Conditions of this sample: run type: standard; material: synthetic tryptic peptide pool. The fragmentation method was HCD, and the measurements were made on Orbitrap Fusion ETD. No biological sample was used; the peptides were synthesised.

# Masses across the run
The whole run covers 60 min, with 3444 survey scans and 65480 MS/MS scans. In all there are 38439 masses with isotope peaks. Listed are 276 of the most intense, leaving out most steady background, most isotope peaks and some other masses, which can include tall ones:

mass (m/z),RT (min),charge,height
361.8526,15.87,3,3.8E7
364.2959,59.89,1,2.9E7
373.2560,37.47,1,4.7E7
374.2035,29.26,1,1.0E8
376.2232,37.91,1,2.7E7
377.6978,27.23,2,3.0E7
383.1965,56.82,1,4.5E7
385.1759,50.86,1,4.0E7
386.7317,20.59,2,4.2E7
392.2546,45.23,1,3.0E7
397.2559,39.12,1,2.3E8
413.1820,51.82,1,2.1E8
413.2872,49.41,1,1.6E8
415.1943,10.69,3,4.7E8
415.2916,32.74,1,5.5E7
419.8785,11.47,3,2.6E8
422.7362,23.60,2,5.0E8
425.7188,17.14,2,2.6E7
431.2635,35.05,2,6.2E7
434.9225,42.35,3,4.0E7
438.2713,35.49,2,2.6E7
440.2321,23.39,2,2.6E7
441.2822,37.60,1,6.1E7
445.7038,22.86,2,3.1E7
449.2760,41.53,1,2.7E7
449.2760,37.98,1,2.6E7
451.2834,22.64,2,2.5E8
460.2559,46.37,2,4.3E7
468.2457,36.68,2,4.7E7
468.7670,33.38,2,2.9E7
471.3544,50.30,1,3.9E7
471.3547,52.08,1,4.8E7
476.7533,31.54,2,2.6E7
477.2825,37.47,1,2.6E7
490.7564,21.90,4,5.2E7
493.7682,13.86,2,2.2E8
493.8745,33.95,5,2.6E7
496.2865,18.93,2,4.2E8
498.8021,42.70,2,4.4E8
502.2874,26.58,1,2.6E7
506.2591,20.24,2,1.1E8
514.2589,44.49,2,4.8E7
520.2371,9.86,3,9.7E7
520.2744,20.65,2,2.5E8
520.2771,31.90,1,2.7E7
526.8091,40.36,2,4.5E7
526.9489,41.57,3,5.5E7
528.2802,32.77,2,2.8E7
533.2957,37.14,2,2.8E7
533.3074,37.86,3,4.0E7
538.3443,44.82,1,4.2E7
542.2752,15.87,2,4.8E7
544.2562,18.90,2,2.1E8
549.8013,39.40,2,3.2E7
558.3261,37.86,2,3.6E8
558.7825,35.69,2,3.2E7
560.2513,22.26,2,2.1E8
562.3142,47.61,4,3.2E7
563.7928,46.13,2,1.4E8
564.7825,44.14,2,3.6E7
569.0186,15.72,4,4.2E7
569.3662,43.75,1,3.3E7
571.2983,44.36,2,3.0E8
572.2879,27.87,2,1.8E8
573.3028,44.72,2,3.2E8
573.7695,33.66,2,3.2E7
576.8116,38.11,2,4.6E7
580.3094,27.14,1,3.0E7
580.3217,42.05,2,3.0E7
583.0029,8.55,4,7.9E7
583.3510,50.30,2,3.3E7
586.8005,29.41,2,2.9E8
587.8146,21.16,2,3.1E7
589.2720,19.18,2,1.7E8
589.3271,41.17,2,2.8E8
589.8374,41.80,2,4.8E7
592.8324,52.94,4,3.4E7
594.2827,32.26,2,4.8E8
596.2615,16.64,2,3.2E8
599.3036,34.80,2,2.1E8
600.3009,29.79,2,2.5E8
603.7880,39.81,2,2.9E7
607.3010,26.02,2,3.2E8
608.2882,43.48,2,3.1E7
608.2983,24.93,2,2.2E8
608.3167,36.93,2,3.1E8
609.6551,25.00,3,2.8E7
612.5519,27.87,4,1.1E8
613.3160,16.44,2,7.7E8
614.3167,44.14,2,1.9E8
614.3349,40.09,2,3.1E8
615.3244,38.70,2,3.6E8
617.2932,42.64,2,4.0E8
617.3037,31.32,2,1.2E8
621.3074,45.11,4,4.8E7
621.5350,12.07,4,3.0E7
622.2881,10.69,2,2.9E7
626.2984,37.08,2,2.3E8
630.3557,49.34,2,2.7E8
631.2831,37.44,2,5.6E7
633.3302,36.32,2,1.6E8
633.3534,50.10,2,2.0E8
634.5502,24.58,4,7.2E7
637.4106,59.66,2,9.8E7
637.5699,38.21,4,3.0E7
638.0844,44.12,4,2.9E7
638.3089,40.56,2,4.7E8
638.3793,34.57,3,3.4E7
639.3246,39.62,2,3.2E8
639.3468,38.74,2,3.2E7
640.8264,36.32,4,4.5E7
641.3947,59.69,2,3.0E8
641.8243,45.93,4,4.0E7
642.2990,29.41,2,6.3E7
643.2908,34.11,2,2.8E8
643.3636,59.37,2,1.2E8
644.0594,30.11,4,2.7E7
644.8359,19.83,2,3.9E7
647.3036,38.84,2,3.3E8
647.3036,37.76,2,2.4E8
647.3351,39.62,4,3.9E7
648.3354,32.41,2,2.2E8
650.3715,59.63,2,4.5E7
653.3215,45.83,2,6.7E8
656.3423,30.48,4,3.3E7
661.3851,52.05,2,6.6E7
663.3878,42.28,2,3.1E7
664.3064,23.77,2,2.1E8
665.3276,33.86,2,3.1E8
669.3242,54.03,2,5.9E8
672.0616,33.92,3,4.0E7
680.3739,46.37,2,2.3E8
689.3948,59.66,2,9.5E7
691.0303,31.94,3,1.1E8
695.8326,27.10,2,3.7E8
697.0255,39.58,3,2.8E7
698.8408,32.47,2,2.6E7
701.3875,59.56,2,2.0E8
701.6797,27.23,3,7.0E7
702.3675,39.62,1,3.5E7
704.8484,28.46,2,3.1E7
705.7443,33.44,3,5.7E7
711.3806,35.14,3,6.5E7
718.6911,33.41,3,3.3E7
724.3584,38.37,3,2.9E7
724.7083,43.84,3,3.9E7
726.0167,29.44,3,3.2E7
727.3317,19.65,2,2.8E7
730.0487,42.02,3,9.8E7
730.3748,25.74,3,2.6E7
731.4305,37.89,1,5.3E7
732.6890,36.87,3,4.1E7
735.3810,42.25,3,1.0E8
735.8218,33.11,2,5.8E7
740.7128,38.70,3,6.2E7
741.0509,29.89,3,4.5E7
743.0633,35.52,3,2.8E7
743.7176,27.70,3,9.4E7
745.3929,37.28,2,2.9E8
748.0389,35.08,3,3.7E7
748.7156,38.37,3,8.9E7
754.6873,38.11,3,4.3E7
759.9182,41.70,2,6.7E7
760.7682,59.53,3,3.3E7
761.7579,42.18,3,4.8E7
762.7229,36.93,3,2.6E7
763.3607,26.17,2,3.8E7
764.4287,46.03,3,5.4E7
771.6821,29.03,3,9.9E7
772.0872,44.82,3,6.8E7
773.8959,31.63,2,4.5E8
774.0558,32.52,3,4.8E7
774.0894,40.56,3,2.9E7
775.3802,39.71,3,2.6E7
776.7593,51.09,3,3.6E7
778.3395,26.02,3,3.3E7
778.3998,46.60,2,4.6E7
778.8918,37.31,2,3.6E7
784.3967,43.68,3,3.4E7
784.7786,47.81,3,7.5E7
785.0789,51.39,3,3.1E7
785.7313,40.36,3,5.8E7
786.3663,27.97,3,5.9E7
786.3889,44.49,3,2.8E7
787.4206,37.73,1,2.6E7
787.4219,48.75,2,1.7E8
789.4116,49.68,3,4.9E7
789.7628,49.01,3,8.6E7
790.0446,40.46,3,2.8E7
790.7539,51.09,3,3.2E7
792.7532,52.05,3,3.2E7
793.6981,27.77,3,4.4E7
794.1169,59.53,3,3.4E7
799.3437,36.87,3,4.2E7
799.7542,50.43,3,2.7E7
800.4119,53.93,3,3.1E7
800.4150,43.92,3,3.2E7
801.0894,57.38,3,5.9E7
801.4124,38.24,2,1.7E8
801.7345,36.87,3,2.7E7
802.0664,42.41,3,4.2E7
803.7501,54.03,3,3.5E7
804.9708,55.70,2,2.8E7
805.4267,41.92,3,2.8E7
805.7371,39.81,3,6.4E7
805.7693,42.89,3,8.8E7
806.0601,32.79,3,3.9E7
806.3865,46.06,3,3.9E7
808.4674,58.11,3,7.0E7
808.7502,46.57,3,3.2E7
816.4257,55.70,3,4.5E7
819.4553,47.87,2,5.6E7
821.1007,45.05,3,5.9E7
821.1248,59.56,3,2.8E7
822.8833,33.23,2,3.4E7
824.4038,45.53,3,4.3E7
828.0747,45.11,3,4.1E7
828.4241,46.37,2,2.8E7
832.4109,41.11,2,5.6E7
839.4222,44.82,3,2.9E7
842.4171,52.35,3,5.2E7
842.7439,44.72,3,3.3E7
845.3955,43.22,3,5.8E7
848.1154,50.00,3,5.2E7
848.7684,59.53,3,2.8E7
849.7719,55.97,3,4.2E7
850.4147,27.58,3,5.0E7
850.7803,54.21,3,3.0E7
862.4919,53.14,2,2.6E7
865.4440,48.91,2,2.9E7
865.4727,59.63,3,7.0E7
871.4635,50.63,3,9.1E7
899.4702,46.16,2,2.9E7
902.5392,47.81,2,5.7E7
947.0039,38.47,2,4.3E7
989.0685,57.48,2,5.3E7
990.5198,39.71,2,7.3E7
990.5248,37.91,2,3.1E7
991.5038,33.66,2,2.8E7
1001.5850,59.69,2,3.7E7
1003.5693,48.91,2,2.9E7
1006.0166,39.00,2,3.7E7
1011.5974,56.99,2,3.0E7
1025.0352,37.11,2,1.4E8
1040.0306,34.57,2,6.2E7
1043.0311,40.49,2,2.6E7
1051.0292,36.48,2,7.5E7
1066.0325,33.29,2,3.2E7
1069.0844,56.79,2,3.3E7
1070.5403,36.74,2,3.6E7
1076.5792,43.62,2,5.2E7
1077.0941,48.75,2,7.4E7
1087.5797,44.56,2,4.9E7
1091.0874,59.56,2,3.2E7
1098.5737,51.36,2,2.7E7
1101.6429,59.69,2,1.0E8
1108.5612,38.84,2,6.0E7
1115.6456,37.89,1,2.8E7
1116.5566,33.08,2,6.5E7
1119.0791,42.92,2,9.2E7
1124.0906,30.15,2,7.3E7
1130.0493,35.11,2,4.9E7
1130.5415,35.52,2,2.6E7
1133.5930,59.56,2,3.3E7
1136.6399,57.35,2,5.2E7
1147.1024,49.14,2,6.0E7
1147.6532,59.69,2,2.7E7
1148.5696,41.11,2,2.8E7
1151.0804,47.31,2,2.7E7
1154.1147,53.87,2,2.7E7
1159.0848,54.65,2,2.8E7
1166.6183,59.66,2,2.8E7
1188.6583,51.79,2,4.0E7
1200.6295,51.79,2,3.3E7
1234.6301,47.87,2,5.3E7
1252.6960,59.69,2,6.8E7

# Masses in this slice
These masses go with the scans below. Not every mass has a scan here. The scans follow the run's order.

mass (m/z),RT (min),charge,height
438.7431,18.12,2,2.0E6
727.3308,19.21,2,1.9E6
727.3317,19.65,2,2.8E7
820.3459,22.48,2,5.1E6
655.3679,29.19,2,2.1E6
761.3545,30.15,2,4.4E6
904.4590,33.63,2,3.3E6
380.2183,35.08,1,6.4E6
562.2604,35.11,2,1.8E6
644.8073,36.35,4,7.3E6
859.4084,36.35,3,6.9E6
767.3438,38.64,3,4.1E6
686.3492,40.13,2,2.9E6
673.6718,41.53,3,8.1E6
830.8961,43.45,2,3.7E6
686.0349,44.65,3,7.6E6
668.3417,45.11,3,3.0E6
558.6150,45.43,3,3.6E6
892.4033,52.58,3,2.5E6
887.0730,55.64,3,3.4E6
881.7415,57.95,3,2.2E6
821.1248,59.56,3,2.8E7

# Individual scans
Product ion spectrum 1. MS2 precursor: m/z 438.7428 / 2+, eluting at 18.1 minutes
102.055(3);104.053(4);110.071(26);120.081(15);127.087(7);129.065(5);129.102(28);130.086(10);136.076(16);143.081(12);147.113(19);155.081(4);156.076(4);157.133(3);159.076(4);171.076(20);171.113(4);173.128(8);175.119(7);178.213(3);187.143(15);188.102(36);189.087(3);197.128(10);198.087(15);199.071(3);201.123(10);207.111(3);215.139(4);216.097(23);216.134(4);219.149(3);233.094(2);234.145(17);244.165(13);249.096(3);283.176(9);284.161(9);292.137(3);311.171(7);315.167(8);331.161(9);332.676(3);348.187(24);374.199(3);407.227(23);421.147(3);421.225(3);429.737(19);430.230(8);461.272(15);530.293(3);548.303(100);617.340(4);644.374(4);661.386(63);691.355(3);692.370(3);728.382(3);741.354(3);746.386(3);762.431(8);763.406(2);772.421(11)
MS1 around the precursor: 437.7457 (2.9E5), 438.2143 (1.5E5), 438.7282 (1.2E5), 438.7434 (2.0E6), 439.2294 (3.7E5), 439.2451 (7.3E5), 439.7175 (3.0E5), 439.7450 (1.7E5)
Assigned peaks:
mz,ion
548.303,y5
661.386,y6
188.102,a2
129.102,y1-H2O
348.187,y3
216.097,b2
147.113,y1
429.737,p-H2O++
234.145,y2
187.143,TI-CO internal
461.272,y4
198.087,b2-H2O
201.123,IS internal
130.086,y1-NH3
197.128,TI-H2O internal
331.161,y3-NH3
315.167,SIN internal
430.230,p-NH3++
762.431,y7
173.128,IS-CO internal
311.171,b3-H2O
215.139,TI internal
216.134,y2-H2O
530.293,y5-H2O
199.071,b2-NH3
Sequences that fit:
- NTISINSK [99%]

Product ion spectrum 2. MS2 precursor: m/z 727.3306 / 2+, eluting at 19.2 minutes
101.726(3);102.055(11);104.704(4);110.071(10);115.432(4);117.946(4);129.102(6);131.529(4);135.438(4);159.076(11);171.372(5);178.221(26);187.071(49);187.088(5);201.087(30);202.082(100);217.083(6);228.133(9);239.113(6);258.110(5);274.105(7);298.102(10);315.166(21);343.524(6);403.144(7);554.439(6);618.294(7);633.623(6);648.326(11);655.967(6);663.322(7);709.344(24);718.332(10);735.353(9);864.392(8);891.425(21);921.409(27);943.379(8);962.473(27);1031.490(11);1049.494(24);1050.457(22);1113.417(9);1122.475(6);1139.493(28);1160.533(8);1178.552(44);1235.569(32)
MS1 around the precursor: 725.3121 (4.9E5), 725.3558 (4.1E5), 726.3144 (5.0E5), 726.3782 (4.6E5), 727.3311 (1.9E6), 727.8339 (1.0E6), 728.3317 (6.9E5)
Assigned peaks:
mz,ion
202.082,b2
187.071,DA internal
1178.552,b11
1235.569,b12
201.087,y2-H2O
1139.493,y11
962.473,b9
1049.494,b10
891.425,b8
315.166,b3
648.326,b6
159.076,AS internal
102.055,Imm-E
1031.490,b10-H2O
718.332,p-H2O++
110.071,Imm-H
228.133,NL internal
943.379,y9
1160.533,b11-H2O
403.144,DASE internal
274.105,DAS internal
618.294,b12++
1122.475,y11-NH3
217.083,SE internal
258.110,y3-H2O
Sequences that fit:
- SNLPVHQDASEGEA [99%]

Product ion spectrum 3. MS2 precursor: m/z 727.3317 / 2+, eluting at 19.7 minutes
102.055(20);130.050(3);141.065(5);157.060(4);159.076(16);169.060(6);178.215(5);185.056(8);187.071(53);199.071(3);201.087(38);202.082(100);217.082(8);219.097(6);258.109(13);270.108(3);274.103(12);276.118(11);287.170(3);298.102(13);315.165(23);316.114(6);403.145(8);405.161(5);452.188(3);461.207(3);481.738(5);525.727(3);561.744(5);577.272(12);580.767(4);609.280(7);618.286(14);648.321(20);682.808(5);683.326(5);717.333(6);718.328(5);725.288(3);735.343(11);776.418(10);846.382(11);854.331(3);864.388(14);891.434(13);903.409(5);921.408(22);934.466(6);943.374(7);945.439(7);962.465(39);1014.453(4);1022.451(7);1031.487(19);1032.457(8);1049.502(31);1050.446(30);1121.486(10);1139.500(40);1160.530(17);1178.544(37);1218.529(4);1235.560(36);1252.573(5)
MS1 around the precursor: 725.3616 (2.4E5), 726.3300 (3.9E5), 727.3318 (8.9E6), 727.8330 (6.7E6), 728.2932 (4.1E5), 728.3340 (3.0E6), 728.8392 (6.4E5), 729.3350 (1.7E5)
Same precursor as scan 2 and at about the same time. Shared peaks include scan 2's b8, b9, b10, b11, b12, b12++, y9 and y11.
Assigned peaks:
mz,ion
202.082,b2
187.071,DA internal
1139.500,y11
962.465,b9
201.087,y2-H2O
1178.544,b11
1235.560,b12
1049.502,b10
315.165,b3
102.055,Imm-E
1031.487,b10-H2O
1160.530,b11-H2O
159.076,AS internal
618.286,b12++
891.434,b8
298.102,EGE-H2O internal
258.109,y3-H2O
274.103,DAS internal
577.272,PVHQD internal
276.118,y3
1121.486,y11-H2O
217.082,SE internal
185.056,b2-NH3
403.145,DASE internal
943.374,y9
609.280,b12-H2O++
945.439,b9-NH3
219.097,y2
316.114,EGE internal
934.466,a9
481.738,b9++
718.328,p-H2O++
141.065,AS-H2O internal
1252.573,y12
682.808,b13++
405.161,y4
561.744,y11-NH3++
1218.529,b12-NH3
580.767,b11-H2O++
199.071,SE-H2O internal
452.188,HQDA internal
287.170,a3
Sequences that fit:
- SNLPVHQDASEGEA [99%]

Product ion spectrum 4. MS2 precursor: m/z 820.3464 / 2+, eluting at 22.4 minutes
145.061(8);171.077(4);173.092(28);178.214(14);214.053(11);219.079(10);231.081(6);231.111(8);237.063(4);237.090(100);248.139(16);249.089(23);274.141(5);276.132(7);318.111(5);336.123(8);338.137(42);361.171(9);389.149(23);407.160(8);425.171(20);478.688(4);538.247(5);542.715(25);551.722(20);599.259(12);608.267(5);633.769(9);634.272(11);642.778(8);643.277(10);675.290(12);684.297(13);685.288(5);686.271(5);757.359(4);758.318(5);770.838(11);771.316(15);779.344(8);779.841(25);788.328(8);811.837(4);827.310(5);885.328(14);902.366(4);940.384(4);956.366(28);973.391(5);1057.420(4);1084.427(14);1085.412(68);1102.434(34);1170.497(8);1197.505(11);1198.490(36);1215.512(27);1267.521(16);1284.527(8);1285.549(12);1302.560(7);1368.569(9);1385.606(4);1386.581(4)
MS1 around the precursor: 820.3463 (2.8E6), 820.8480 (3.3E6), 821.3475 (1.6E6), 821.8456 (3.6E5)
Assigned peaks:
mz,ion
237.090,y2
1085.412,b10-NH3
338.137,y3
1198.490,b11-NH3
1102.434,b10
956.366,b9-NH3
173.092,y2-CH4SO
1215.512,b11
542.715,b10-H2O++
249.089,TM(ox) internal
425.171,y4
551.722,b10++
248.139,a2
885.328,b8-NH3
1084.427,b10-H2O
599.259,b11-H2O++
1285.549,b12-NH3
1197.505,b11-H2O
219.079,y2-H2O
643.277,b12-NH3++
361.171,y4-CH4SO
788.328,b7
407.160,y4-H2O
1284.527,b12-H2O
336.123,STM(ox) internal
642.778,b12-H2O++
276.132,b2
1302.560,b12
231.081,TM(ox)-H2O internal
538.247,y5
608.267,b11++
973.391,b9
274.141,y3-CH4SO
318.111,STM(ox)-H2O internal
478.688,b9-NH3++
902.366,b8
1386.581,b13-NH3
811.837,p-NH3++
1385.606,b13-H2O
Sequences that fit:
- QFTGC(cam)HGNAEISTM(ox)A [99%]

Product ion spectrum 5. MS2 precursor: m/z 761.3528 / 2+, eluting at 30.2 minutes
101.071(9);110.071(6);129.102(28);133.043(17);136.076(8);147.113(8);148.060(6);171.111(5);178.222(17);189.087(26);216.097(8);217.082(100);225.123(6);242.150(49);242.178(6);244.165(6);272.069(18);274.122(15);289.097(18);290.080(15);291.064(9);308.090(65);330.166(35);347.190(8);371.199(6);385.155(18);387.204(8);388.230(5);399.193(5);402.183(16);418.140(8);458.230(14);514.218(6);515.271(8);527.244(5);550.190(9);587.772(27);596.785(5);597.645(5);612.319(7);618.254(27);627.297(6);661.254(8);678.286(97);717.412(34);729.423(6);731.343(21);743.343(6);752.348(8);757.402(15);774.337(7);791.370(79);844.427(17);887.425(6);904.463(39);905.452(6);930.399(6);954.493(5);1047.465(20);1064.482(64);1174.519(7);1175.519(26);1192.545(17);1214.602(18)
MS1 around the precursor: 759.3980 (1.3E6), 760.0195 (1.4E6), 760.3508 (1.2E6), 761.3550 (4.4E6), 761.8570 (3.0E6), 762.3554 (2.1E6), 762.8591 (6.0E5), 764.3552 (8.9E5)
Assigned peaks:
mz,ion
217.082,b2
678.286,y5
791.370,y6
308.090,y2
1064.482,y8
242.150,IQ internal
904.463,y7
330.166,b3
618.254,b5
587.772,y9-H2O++
1175.519,y9-NH3
189.087,a2
731.343,b6
1047.465,y8-NH3
1214.602,b10
289.097,QC(cam) internal
1192.545,y9
844.427,b7
133.043,Imm-C(cam)
402.183,IQC(cam) internal
290.080,y2-H2O
274.122,C(cam)I internal
458.230,b4
101.071,Imm-Q
550.190,y4
418.140,y3-H2O
515.271,IQC(cam)I internal
661.254,y5-NH3
752.348,p-H2O++
387.204,C(cam)II internal
1174.519,y9-H2O
774.337,y6-NH3
148.060,y1
371.199,KNQ internal
887.425,y7-NH3
905.452,y7 iso1
596.785,y9++
954.493,b8-H2O
Sequences that fit:
- SEIQC(cam)IIKNQC(cam)E [99%]

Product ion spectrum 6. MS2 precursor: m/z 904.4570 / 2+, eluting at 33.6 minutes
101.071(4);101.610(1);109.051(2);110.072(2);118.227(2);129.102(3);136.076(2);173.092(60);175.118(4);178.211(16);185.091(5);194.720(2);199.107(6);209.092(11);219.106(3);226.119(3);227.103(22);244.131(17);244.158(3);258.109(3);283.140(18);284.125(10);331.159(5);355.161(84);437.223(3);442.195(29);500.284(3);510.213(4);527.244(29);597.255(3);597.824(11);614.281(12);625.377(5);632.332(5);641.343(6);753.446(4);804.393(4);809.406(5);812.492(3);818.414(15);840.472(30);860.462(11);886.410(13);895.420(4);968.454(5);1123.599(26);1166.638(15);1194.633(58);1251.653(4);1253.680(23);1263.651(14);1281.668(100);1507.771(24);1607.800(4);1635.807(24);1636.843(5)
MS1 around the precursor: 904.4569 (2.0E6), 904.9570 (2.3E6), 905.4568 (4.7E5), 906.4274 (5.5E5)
Assigned peaks:
mz,ion
1281.668,b12
355.161,PEQ internal
173.092,y2
1194.633,b11
840.472,b8
527.244,y5
442.195,SPEQ internal
1123.599,b10
1507.771,b14
1635.807,b15
1253.680,a12
227.103,PE internal
283.140,y3-H2O
1166.638,a11
818.414,b15++
1263.651,b12-H2O
614.281,y6
209.092,PE-H2O internal
597.824,b11++
284.125,y3-NH3
641.343,b12++
199.107,PE-CO internal
185.091,SP internal
632.332,b12-H2O++
809.406,b15-H2O++
625.377,b6
968.454,y9
101.071,Imm-Q
753.446,b7
510.213,y5-NH3
597.255,y6-NH3
258.109,EQ internal
226.119,QP internal
Sequences that fit:
- GLGLQRQSPWASPEQPG [99%]

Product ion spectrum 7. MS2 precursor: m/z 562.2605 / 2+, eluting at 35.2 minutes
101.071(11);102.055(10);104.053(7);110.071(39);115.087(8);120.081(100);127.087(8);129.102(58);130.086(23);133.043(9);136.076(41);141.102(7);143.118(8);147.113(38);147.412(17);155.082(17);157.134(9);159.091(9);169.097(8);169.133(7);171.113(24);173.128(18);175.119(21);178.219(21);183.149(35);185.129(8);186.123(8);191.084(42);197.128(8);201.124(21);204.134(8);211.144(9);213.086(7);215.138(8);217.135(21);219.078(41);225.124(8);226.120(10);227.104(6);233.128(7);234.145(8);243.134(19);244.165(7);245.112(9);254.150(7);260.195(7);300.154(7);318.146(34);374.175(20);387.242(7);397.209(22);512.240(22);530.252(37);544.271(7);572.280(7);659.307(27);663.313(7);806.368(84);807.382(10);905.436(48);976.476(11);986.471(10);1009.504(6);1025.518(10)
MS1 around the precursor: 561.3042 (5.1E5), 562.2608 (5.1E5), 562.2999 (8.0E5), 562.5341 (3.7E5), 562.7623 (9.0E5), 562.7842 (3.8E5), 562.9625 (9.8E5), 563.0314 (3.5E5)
Assigned peaks:
mz,ion
120.081,Imm-F
806.368,y6
129.102,y1-H2O
905.436,y7
191.084,a2
219.078,b2
136.076,Imm-Y
147.113,y1
530.252,p-CH4SO++
318.146,b3
659.307,y5
171.113,AV internal
130.086,y1-NH3
512.240,y4
397.209,y3
155.082,b2-CH4SO
976.476,y8
807.382,y6 iso1
234.145,y2
143.118,AV-CO internal
104.053,Imm-M
254.150,b3-CH4SO
663.313,b6-CH4SO
Sequences that fit:
- M(ox)AVFFDYSK [99%]

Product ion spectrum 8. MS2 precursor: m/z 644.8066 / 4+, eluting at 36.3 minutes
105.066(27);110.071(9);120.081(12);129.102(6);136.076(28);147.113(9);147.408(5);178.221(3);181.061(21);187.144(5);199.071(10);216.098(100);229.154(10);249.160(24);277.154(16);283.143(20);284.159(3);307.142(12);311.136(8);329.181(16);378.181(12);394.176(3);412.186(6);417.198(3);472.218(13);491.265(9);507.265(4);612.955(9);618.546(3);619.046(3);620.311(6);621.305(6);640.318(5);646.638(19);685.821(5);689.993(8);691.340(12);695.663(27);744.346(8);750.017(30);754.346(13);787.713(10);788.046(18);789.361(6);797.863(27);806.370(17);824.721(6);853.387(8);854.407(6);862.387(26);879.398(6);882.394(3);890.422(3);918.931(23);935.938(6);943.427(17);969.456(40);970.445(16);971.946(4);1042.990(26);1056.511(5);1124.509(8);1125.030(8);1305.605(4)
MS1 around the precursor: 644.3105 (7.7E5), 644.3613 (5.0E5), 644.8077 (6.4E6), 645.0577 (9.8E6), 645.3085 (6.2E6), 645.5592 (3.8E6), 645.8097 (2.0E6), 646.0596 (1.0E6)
Assigned peaks:
mz,ion
216.098,b2
969.456,y17++
750.017,y19+++
136.076,Imm-Y
695.663,y18+++
797.863,y14++
1042.990,y18++
862.387,y15++
249.160,IY-CO internal
918.931,y16++
283.143,YF-CO internal
646.638,y17+++
788.046,y20+++ iso1
943.427,y8
806.370,y7
970.445,b17-NH3++
277.154,IY internal
329.181,b3
754.346,y13++
472.218,y8++
307.142,y2
378.181,y3
691.340,y6
120.081,Imm-F
787.713,y20+++
199.071,b2-NH3
491.265,y4
110.071,Imm-H
147.113,y1
612.955,y16+++
311.136,YF internal
853.387,y15-H2O++
1124.509,y19++
1125.030,y19++ iso1
129.102,y1-H2O
621.305,y11++
412.186,YFT internal
620.311,y5
685.821,y12++
1056.511,y9
394.176,YFT-H2O internal
Sequences that fit:
- SQIYFTLESHENALHDAEIAC(cam)K [99%]

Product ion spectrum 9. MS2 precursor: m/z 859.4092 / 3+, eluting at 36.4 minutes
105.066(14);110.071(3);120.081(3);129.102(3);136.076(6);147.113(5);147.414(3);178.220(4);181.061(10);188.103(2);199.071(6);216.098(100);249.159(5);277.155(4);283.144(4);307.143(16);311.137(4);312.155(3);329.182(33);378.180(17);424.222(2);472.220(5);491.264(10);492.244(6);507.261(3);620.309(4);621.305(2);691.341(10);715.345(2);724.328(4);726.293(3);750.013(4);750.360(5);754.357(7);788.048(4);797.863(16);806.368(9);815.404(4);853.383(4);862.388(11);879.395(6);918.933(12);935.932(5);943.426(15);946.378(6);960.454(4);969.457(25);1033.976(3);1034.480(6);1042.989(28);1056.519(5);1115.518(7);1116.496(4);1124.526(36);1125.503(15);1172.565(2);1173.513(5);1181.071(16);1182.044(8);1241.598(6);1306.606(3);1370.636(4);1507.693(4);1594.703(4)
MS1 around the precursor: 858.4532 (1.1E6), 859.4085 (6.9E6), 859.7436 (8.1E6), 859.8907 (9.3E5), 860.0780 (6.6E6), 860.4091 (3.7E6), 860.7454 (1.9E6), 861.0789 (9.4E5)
Same neutral mass as scan 8, in a different charge state and at about the same time. Recurring here: that scan's y13++, y14++, y15++, y16++, y17++, y18++, y19++ and y19+++.
Assigned peaks:
mz,ion
216.098,b2
1124.526,y19++
329.182,b3
1042.989,y18++
969.457,y17++
378.180,y3
307.143,y2
1181.071,y20++
797.863,y14++
943.426,y8
918.933,y16++
862.388,y15++
491.264,y4
691.341,y6
806.368,y7
1115.518,y19-H2O++
754.357,y13++
492.244,b4
1241.598,y11
1034.480,b18-H2O++
136.076,Imm-Y
199.071,b2-NH3
1056.519,y9
249.159,IY-CO internal
750.360,y19+++ iso1
472.220,y8++
147.113,y1
1370.636,y12
620.309,y5
283.144,YF-CO internal
750.013,y19+++
311.137,YF internal
960.454,y17-H2O++
277.155,IY internal
1594.703,y14
1507.693,y13
1033.976,y18-H2O++
110.071,Imm-H
129.102,y1-H2O
120.081,Imm-F
312.155,b3-NH3
1172.565,y20-NH3++
188.103,a2
424.222,IYF internal
621.305,y11++
Sequences that fit:
- SQIYFTLESHENALHDAEIAC(cam)K [99%]

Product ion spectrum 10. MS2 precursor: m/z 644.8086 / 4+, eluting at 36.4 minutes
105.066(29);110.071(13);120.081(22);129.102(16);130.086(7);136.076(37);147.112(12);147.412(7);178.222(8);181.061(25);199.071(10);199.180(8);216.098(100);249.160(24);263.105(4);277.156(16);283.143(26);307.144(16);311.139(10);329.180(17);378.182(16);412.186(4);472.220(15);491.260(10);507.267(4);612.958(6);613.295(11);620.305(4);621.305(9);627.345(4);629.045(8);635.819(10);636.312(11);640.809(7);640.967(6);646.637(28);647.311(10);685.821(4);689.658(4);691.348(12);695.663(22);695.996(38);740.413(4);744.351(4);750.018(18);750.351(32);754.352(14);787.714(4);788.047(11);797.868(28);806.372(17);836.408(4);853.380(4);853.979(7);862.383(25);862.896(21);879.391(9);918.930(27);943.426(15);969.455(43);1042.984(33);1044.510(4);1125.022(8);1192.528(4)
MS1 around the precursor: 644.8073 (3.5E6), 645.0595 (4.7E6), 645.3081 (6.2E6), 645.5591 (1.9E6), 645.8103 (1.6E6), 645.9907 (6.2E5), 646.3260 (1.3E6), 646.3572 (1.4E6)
Same neutral mass as scan 9, in a different charge state and at about the same time. The peaks in common include that scan's y11++, y13++, y14++, y15++, y16++, y17++, y18++ and y19+++.
Assigned peaks:
mz,ion
216.098,b2
969.455,y17++
695.996,b18+++
136.076,Imm-Y
1042.984,y18++
750.351,y19+++ iso1
797.868,y14++
646.637,y17+++
918.930,y16++
283.143,YF-CO internal
862.383,y15++
249.160,IY-CO internal
695.663,y18+++
120.081,Imm-F
862.896,y15++ iso1
750.018,y19+++
806.372,y7
329.180,b3
129.102,y1-H2O
378.182,y3
277.156,IY internal
307.144,y2
943.426,y8
472.220,y8++
754.352,y13++
110.071,Imm-H
691.348,y6
147.112,y1
788.047,y20+++ iso1
613.295,y16+++ iso1
199.071,b2-NH3
491.260,y4
311.139,YF internal
621.305,y11++
130.086,y1-NH3
612.958,y16+++
787.714,y20+++
620.305,y5
685.821,y12++
412.186,YFT internal
853.380,y15-H2O++
836.408,b7-NH3
Sequences that fit:
- SQIYFTLESHENALHDAEIAC(cam)K [99%]

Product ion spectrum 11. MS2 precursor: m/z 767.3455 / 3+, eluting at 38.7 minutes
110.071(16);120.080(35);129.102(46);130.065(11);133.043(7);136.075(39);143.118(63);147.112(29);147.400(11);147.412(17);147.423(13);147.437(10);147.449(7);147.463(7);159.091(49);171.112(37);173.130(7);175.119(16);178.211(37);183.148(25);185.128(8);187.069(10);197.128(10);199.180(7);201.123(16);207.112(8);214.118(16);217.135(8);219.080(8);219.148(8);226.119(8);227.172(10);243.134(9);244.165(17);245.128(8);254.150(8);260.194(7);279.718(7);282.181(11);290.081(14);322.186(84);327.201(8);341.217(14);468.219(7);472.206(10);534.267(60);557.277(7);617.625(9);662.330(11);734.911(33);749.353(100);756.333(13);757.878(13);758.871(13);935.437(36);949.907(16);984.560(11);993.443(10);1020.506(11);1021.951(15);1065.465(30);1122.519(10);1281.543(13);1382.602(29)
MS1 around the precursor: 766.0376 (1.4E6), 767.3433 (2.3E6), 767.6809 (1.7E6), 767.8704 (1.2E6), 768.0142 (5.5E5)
Assigned peaks:
mz,ion
749.353,y6
322.186,y2
143.118,a2
534.267,y4
159.091,Imm-W
171.112,b2
935.437,y7
120.080,Imm-F
1065.465,y17++
1382.602,y10
175.119,y1
201.123,LS internal
949.907,y14++
1021.951,y16++
290.081,C(cam)E internal
1281.543,y9
662.330,y5
993.443,y15++
226.119,QP internal
133.043,Imm-C(cam)
468.219,y7++
173.130,LS-CO internal
Sequences that fit:
- GLSGSC(cam)EVKTC(cam)WWSQPDFR [99%]

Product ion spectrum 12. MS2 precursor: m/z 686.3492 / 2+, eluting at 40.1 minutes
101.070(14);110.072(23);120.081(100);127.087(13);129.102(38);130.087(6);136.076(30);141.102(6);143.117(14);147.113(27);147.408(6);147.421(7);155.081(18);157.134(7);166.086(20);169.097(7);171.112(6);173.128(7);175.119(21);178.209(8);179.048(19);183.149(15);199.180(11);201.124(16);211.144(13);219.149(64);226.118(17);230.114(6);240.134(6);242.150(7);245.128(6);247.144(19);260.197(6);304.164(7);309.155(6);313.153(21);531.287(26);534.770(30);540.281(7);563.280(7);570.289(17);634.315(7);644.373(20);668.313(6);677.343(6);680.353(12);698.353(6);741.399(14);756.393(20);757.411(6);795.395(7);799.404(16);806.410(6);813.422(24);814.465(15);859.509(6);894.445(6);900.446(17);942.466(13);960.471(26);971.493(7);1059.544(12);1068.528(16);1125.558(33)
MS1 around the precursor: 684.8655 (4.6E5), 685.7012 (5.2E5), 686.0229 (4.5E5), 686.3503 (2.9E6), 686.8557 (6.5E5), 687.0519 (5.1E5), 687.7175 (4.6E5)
Assigned peaks:
mz,ion
120.081,Imm-F
219.149,a2
1125.558,y10
534.770,y9++
313.153,y2
166.086,y1
247.144,b2
155.081,GP internal
226.118,GPA internal
900.446,y7
570.289,y4
799.404,y6
1068.528,y9
101.070,Imm-Q
127.087,GP-CO internal
1059.544,b10
304.164,b3
563.280,y10++
971.493,y8
169.097,PA internal
230.114,TQ internal
141.102,PA-CO internal
677.343,p-H2O++
698.353,y5
Sequences that fit:
- VFGPATTQKEFF [99%]

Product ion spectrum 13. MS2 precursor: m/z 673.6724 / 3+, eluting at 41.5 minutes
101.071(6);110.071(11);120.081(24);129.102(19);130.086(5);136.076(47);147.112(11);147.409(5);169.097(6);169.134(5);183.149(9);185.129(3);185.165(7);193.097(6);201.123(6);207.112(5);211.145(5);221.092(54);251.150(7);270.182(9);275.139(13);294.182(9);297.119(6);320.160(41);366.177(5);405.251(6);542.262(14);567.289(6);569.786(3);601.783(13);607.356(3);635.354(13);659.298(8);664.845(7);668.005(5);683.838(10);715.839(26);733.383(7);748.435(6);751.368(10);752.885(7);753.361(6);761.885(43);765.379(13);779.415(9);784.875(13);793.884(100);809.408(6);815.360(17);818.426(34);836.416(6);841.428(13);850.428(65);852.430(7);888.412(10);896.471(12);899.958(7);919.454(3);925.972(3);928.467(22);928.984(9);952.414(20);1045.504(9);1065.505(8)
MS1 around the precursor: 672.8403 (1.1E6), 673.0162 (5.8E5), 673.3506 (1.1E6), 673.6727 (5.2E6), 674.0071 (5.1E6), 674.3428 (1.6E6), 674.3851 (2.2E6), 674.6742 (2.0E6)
Assigned peaks:
mz,ion
793.884,y14++
850.428,y15++
221.092,b2
136.076,Imm-Y
761.885,y14-CH4SO++
320.160,b3
818.426,y15-CH4SO++
715.839,y12++
120.081,Imm-F
928.467,y17++
952.414,y8
129.102,y1-H2O
815.360,y7
542.262,y4
765.379,y13++
841.428,y15-H2O++
601.783,y10++
784.875,y14-H2O++
896.471,y17-CH4SO++
110.071,Imm-H
147.112,y1
683.838,y12-CH4SO++
888.412,y8-CH4SO
751.368,y7-CH4SO
928.984,y17++ iso1
270.182,GVL internal
294.182,y2
1065.505,y9
659.298,y11++
899.958,y16++
733.383,y13-CH4SO++
251.150,HL internal
567.289,y15+++
193.097,a2
366.177,LDH internal
130.086,y1-NH3
569.786,y10-CH4SO++
919.454,y17-H2O++
Sequences that fit:
- YGVLGVLDHLHGTDTM(ox)FK [99%]

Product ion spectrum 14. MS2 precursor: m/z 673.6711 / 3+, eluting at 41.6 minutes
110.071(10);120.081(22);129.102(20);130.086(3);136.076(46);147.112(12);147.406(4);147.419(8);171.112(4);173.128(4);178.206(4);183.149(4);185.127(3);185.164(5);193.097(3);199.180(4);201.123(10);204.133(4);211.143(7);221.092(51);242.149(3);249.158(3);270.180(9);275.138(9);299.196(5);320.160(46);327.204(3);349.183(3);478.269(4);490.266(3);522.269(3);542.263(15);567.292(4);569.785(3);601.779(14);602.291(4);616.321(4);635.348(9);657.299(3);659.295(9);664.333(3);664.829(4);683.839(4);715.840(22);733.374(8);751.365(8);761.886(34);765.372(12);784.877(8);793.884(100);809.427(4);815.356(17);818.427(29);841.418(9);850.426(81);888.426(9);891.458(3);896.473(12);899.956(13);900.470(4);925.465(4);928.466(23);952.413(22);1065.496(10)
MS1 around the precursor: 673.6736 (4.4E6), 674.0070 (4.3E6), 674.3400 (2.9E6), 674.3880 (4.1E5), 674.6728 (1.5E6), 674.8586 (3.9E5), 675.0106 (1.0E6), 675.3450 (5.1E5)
The same precursor as scan 13 and at about the same time. The peaks in common include scan 13's y11++, y12++, y13++, y14++, y15++, y15+++, y16++ and y17++.
Assigned peaks:
mz,ion
793.884,y14++
850.426,y15++
221.092,b2
136.076,Imm-Y
320.160,b3
761.886,y14-CH4SO++
818.427,y15-CH4SO++
928.466,y17++
120.081,Imm-F
715.840,y12++
952.413,y8
129.102,y1-H2O
815.356,y7
542.263,y4
601.779,y10++
899.956,y16++
147.112,y1
896.473,y17-CH4SO++
765.372,y13++
110.071,Imm-H
1065.496,y9
659.295,y11++
888.426,y8-CH4SO
841.418,y15-H2O++
270.180,GVL internal
733.374,y13-CH4SO++
751.365,y7-CH4SO
784.877,y14-H2O++
683.839,y12-CH4SO++
478.269,y4-CH4SO
567.292,y15+++
900.470,y16++ iso1
171.112,LG internal
891.458,y16-NH3++
327.204,GVLG internal
130.086,y1-NH3
569.785,y10-CH4SO++
193.097,a2
490.266,b5
Sequences that fit:
- YGVLGVLDHLHGTDTM(ox)FK [99%]

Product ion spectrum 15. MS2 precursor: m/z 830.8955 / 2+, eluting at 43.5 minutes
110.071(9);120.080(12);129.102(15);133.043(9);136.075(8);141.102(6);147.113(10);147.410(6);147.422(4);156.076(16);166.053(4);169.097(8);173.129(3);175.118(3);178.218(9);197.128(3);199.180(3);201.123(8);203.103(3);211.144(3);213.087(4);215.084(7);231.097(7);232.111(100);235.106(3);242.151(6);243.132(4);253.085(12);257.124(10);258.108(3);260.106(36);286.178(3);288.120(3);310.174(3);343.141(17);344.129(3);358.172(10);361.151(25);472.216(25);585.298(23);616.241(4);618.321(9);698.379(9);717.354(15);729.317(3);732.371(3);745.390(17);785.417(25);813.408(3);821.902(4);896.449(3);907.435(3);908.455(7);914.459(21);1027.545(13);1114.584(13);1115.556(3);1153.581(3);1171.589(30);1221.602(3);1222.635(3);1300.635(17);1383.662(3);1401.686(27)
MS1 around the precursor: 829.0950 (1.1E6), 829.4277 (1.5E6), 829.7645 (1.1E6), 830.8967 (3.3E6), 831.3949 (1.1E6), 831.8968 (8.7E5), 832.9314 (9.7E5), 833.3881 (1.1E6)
Assigned peaks:
mz,ion
232.111,a2
260.106,b2
1171.589,y11
1401.686,y13
472.216,y4
361.151,b3
785.417,y7
585.298,y5
914.459,y8
343.141,b3-H2O
1300.635,y12
156.076,y1
1027.545,y9
1114.584,y10
358.172,y3
257.124,y2
698.379,y6
110.071,Imm-H
133.043,a1
201.123,VT internal
231.097,TE internal
821.902,p-H2O++
616.241,b6-H2O
213.087,TE-H2O internal
243.132,LE internal
203.103,TT internal
1153.581,y11-H2O
896.449,y8-H2O
288.120,TEG internal
173.129,VT-CO internal
1383.662,y13-H2O
729.317,b7-H2O
Sequences that fit:
- C(cam)VTEGSLESLLNTTH [99%]

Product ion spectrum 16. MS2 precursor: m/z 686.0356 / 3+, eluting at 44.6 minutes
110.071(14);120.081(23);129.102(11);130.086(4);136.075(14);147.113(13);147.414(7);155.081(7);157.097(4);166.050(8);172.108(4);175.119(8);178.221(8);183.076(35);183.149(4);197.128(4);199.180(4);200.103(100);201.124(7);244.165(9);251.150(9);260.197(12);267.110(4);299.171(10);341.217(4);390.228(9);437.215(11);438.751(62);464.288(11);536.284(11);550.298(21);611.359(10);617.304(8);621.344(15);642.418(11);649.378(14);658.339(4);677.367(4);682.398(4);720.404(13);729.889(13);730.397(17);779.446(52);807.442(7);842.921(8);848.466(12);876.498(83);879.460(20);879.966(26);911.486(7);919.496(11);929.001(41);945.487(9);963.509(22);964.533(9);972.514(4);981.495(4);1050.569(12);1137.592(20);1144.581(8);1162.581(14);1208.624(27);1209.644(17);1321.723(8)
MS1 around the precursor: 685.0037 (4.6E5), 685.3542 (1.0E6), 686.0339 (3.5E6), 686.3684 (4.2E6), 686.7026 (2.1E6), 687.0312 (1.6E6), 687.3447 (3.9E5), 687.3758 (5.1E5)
Assigned peaks:
mz,ion
200.103,b2
876.498,y8
438.751,y8++
779.446,y7
929.001,y18++
183.076,b2-NH3
1208.624,y12
879.966,y17++ iso1
120.081,Imm-F
1137.592,y11
879.460,y17++
730.397,y14++ iso1
1209.644,y12 iso1
1162.581,b12-H2O
110.071,Imm-H
147.113,y1
729.889,y14++
1050.569,y10
260.197,y2
848.466,b8
464.288,y4
129.102,y1-H2O
919.496,b9
437.215,GLEH internal
611.359,y5
299.171,b3
390.228,y7++
251.150,HL internal
1321.723,y13
617.304,PPAFGF internal
682.398,y6
267.110,EH internal
157.097,VG internal
130.086,y1-NH3
172.108,a2
Sequences that fit:
- AQVGLEHLASSSPPAFGFLK [99%]

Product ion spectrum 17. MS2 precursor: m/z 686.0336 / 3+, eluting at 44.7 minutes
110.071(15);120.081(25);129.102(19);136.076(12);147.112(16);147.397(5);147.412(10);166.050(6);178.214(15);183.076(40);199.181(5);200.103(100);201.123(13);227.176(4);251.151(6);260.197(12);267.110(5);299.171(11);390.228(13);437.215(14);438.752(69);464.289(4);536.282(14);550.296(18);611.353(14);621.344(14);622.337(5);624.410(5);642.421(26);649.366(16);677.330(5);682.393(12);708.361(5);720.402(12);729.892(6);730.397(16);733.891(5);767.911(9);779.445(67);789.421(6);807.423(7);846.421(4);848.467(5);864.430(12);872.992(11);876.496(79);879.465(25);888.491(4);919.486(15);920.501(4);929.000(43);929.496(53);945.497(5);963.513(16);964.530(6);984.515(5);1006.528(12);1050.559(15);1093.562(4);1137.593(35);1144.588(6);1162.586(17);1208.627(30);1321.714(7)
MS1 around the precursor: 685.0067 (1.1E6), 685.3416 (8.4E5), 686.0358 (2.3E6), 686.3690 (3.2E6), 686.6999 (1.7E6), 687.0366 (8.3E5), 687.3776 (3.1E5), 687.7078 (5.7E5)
Same precursor as scan 16 and at about the same time. The peaks in common include that scan's y8++, y10, y11, y12, y13, y14++, y17++ and y18++.
Assigned peaks:
mz,ion
200.103,b2
876.496,y8
438.752,y8++
779.445,y7
929.496,y18++ iso1
929.000,y18++
183.076,b2-NH3
1137.593,y11
1208.627,y12
879.465,y17++
120.081,Imm-F
129.102,y1-H2O
1162.586,b12-H2O
147.112,y1
110.071,Imm-H
1050.559,y10
437.215,GLEH internal
611.353,y5
390.228,y7++
260.197,y2
1006.528,b10
682.393,y6
299.171,b3
1321.714,y13
729.892,y14++
251.151,HL internal
848.467,b8
984.515,y19-NH3++
267.110,EH internal
1093.562,b11
464.289,y4
Sequences that fit:
- AQVGLEHLASSSPPAFGFLK [99%]

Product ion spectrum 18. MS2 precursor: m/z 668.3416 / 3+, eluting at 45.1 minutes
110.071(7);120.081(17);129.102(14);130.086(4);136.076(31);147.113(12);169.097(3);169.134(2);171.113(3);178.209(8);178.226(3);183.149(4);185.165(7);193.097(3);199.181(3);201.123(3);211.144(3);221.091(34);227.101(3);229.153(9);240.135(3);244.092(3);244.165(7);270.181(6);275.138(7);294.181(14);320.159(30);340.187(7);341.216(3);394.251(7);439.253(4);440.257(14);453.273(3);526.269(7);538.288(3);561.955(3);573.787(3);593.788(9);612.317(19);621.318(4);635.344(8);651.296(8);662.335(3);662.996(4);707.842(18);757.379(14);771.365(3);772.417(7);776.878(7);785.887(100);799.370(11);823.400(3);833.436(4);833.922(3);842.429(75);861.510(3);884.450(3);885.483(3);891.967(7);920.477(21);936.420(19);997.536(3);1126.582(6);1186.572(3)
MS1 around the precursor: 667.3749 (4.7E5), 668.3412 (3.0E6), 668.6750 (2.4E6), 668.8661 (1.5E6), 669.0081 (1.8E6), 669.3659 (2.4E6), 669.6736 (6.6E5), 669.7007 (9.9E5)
Compared with scan 14, this peptide measures about 15.99 Da lighter. Shared peaks include scan 14's b2, b3 and y1. Moved by the same mass, divided by the ion's charge: that scan's y4 to 526.269, y7 to 799.370, y8 to 936.420, y10++ to 593.788, y11++ to 651.296.
Assigned peaks:
mz,ion
785.887,y14++
842.429,y15++
221.091,b2
136.076,Imm-Y
320.159,b3
920.477,y17++
936.420,y8
707.842,y12++
120.081,Imm-F
294.181,y2
129.102,y1-H2O
757.379,y13++
147.113,y1
799.370,y7
593.788,y10++
651.296,y11++
776.878,y14-H2O++
891.967,y16++
526.269,y4
110.071,Imm-H
270.181,GVL internal
130.086,y1-NH3
833.436,y15-H2O++
1186.572,y10
171.113,LG internal
833.922,y15-NH3++
193.097,a2
561.955,y15+++
662.335,p-H2O+++
Sequences that fit:
- YGVLGVLDHLHGTDTMFK [99%]

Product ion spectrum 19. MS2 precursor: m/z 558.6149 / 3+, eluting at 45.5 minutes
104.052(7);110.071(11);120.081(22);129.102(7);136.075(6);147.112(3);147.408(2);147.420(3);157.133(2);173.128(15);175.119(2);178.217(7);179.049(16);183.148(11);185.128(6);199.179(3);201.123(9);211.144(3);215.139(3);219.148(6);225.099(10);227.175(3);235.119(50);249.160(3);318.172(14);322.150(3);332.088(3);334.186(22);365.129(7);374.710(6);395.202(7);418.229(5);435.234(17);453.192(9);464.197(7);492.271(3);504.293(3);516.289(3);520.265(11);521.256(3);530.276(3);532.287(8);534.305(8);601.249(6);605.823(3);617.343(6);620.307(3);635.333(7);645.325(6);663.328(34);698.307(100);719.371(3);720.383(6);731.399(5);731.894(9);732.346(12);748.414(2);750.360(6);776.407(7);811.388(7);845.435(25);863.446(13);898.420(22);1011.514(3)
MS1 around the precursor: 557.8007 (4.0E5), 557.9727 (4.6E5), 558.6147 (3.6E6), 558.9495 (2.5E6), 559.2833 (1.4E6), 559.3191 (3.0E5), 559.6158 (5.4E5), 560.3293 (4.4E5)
Assigned peaks:
mz,ion
698.307,y5
235.119,PH internal
663.328,b6
845.435,b8-H2O
334.186,PHV internal
898.420,y7
435.234,HSPL internal
179.049,y1
173.128,IS-CO internal
863.446,b8
110.071,Imm-H
520.265,PHVW internal
183.148,PL-CO internal
225.099,HS internal
201.123,IS internal
453.192,b4
532.287,PHSPL internal
811.388,y6
104.052,Imm-M
776.407,b7
635.333,a6
464.197,y3
365.129,y2
601.249,y4
645.325,b6-H2O
199.179,LI-CO internal
211.144,PL internal
605.823,b11++
227.175,LI internal
322.150,PHS internal
1011.514,y8
748.414,a7
Sequences that fit:
- MPHSPLISIPHVWC(cam) [99%]

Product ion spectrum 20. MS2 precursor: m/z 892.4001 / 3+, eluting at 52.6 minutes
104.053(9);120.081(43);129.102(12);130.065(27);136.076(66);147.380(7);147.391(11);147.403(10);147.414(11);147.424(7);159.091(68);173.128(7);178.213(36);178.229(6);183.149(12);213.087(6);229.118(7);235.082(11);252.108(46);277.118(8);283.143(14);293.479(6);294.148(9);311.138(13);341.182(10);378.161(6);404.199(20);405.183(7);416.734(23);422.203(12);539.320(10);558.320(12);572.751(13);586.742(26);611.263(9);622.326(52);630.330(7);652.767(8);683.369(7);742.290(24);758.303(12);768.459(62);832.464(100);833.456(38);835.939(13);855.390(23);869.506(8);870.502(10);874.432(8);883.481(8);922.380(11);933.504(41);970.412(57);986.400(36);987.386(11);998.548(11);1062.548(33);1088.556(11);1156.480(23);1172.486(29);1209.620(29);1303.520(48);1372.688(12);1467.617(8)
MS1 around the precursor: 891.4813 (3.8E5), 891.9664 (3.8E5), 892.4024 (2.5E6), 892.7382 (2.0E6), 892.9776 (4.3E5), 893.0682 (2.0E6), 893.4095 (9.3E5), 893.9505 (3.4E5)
Assigned peaks:
mz,ion
832.464,y7
159.091,Imm-W
136.076,Imm-Y
768.459,y7-CH4SO
622.326,y5
1303.520,b10
252.108,b2
120.081,Imm-F
933.504,y8
833.456,y7 iso1
986.400,b8
1062.548,y9
1209.620,y10
1172.486,b9
586.742,b9++
416.734,y7++
404.199,y3-H2O
283.143,YF-CO internal
311.138,YF internal
558.320,y5-CH4SO
758.303,b6
422.203,y3
129.102,y1-H2O
1372.688,y11
922.380,b14++
235.082,b2-NH3
998.548,y9-CH4SO
539.320,PLSIQ internal
611.263,b5
294.148,y2
104.053,Imm-M
869.506,y8-CH4SO
277.118,y2-NH3
405.183,y3-NH3
229.118,ID internal
213.087,PD internal
378.161,FET internal
Sequences that fit:
- NHPDFM(ox)IDWMYFETPLSIQM(ox)K [45%]
- NHPDFMIDWM(ox)YFETPLSIQM(ox)K [40%]
These differ only in where the modification sits.

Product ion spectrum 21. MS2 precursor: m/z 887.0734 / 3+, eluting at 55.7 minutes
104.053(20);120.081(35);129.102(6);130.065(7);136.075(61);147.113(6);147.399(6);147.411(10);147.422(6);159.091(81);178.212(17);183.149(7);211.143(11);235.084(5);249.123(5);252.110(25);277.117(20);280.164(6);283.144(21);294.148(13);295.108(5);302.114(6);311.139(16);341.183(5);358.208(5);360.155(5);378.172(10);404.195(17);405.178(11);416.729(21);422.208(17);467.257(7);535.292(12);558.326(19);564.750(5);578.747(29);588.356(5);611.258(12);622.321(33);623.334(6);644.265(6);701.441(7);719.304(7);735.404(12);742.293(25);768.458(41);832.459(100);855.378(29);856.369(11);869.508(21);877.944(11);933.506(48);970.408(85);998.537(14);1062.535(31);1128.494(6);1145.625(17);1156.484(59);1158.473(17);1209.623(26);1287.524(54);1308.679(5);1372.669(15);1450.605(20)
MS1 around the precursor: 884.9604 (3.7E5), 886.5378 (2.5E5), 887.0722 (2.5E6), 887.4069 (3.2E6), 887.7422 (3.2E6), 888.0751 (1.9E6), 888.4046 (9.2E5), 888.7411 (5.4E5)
Assigned peaks:
mz,ion
832.459,y7
970.408,b8
159.091,Imm-W
136.075,Imm-Y
1156.484,b9
1287.524,b10
933.506,y8
768.458,y7-CH4SO
120.081,Imm-F
622.321,y5
1062.535,y9
578.747,b9++
855.378,b7
1209.623,y10
252.110,b2
742.293,b6
869.508,y8-CH4SO
283.144,YF-CO internal
416.729,y7++
104.053,Imm-M
277.117,y2-NH3
1450.605,b11
558.326,y5-CH4SO
404.195,y3-H2O
1145.625,y10-CH4SO
422.208,y3
311.139,YF internal
1372.669,y11
998.537,y9-CH4SO
294.148,y2
611.258,b5
535.292,y4
735.404,y6
405.178,y3-NH3
856.369,b7 iso1
211.143,PL internal
378.172,FET internal
183.149,PL-CO internal
719.304,PDFMID internal
467.257,y8++
623.334,y5 iso1
129.102,y1-H2O
1128.494,a9
147.113,y1
644.265,b10++
302.114,DW internal
360.155,PDF internal
235.084,b2-NH3
358.208,y3-CH4SO
295.108,MY internal
1308.679,y11-CH4SO
Sequences that fit:
- NHPDFMIDWMYFETPLSIQM(ox)K [99%]

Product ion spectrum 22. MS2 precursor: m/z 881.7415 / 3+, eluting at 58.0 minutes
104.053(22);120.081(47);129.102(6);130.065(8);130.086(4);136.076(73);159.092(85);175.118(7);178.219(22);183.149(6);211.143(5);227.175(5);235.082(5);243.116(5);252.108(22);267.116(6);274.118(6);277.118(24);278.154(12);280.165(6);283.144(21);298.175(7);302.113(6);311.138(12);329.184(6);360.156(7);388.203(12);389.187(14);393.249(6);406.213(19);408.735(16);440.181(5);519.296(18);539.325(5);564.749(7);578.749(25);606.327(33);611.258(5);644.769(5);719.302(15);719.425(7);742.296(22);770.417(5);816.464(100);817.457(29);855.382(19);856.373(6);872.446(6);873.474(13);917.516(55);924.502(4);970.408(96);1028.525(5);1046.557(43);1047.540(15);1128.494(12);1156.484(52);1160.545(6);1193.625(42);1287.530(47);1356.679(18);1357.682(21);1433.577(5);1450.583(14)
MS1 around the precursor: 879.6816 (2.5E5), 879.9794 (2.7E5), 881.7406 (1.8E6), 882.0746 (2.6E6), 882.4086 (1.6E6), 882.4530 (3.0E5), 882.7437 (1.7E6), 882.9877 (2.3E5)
Against scan 21, the neutral mass is about 16.00 Da lighter. Recurring here: that scan's b5, b6, b7, b8, b9, b9++, b10 and b11. Shifted by that mass: scan 21's y2 to 278.154, y3 to 406.213, y4 to 519.296, y5 to 606.327, y7 to 816.464.
Assigned peaks:
mz,ion
816.464,y7
970.408,b8
159.092,Imm-W
136.076,Imm-Y
917.516,y8
1156.484,b9
1287.530,b10
120.081,Imm-F
1046.557,y9
1193.625,y10
606.327,y5
817.457,y7 iso1
578.749,b9++
277.118,FE internal
252.108,b2
104.053,Imm-M
742.296,b6
283.144,YF-CO internal
1357.682,y11 iso1
406.213,y3
855.382,b7
519.296,y4
1356.679,y11
408.735,y7++
719.302,PDFMID internal
1450.583,b11
389.187,y3-NH3
1128.494,a9
311.138,YF internal
278.154,y2
388.203,y3-H2O
298.175,PLS internal
360.156,PDF internal
129.102,y1-H2O
183.149,PL-CO internal
302.113,DW internal
329.184,SIQ internal
274.118,DW-CO internal
856.373,b7 iso1
280.165,PLS-H2O internal
611.258,b5
211.143,PL internal
1433.577,b11-NH3
539.325,PLSIQ internal
235.082,b2-NH3
440.181,YFE internal
130.086,y1-NH3
Sequences that fit:
- NHPDFMIDWMYFETPLSIQMK [99%]

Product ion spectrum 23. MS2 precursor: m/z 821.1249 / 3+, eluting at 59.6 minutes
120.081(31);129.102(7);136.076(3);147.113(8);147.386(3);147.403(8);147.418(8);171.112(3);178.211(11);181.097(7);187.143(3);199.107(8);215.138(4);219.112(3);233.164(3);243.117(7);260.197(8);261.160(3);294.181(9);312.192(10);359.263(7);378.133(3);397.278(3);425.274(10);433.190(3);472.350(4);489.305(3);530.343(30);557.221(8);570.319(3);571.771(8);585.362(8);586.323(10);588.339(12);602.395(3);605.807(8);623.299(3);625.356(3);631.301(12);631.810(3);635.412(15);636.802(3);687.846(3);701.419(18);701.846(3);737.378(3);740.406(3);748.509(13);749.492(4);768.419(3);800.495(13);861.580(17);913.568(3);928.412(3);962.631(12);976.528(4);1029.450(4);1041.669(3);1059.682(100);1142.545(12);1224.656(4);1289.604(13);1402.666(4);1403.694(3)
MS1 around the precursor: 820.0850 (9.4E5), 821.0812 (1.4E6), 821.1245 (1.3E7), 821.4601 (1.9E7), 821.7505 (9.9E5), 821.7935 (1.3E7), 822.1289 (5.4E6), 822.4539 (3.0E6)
Assigned peaks:
mz,ion
1059.682,y9
120.081,Imm-F
530.343,y9++
701.419,PTLIYI internal
861.580,y7
635.412,y5
1289.604,b12
748.509,y6
588.339,PTLIY internal
1142.545,b11
962.631,y8
425.274,LPTL internal
312.192,LPT internal
586.323,b5
294.181,LPT-H2O internal
199.107,PT internal
147.113,y1
260.197,y2
571.771,b11++
557.221,PASADD internal
129.102,y1-H2O
181.097,PT-H2O internal
359.263,y3
1402.666,b13
215.138,b2
472.350,y4
233.164,FL-CO internal
136.076,Imm-Y
171.112,PT-CO internal
187.143,a2
261.160,FL internal
701.846,b13++
489.305,IYIV internal
378.133,DDF internal
737.378,b7-NH3
1041.669,y9-H2O
Sequences that fit:
- ITKNEPASADDFLPTLIYIVLK [99%]

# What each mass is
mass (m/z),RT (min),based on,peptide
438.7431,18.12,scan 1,NTISINSK
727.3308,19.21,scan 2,SNLPVHQDASEGEA
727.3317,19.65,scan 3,SNLPVHQDASEGEA
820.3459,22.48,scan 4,QFTGC(cam)HGNAEISTM(ox)A
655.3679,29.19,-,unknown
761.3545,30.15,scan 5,SEIQC(cam)IIKNQC(cam)E
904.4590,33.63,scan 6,GLGLQRQSPWASPEQPG
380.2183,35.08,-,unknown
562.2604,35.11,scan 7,M(ox)AVFFDYSK
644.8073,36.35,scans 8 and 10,SQIYFTLESHENALHDAEIAC(cam)K
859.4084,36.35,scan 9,SQIYFTLESHENALHDAEIAC(cam)K
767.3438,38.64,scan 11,GLSGSC(cam)EVKTC(cam)WWSQPDFR
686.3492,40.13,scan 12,VFGPATTQKEFF
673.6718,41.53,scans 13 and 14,YGVLGVLDHLHGTDTM(ox)FK
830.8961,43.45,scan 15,C(cam)VTEGSLESLLNTTH
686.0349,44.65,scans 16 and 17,AQVGLEHLASSSPPAFGFLK
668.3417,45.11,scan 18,YGVLGVLDHLHGTDTMFK
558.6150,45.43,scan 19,MPHSPLISIPHVWC(cam)
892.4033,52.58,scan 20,NHPDFM(ox)IDWMYFETPLSIQM(ox)K (site uncertain)
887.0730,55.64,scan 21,NHPDFMIDWMYFETPLSIQM(ox)K
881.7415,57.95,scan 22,NHPDFMIDWMYFETPLSIQMK
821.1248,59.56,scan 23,ITKNEPASADDFLPTLIYIVLK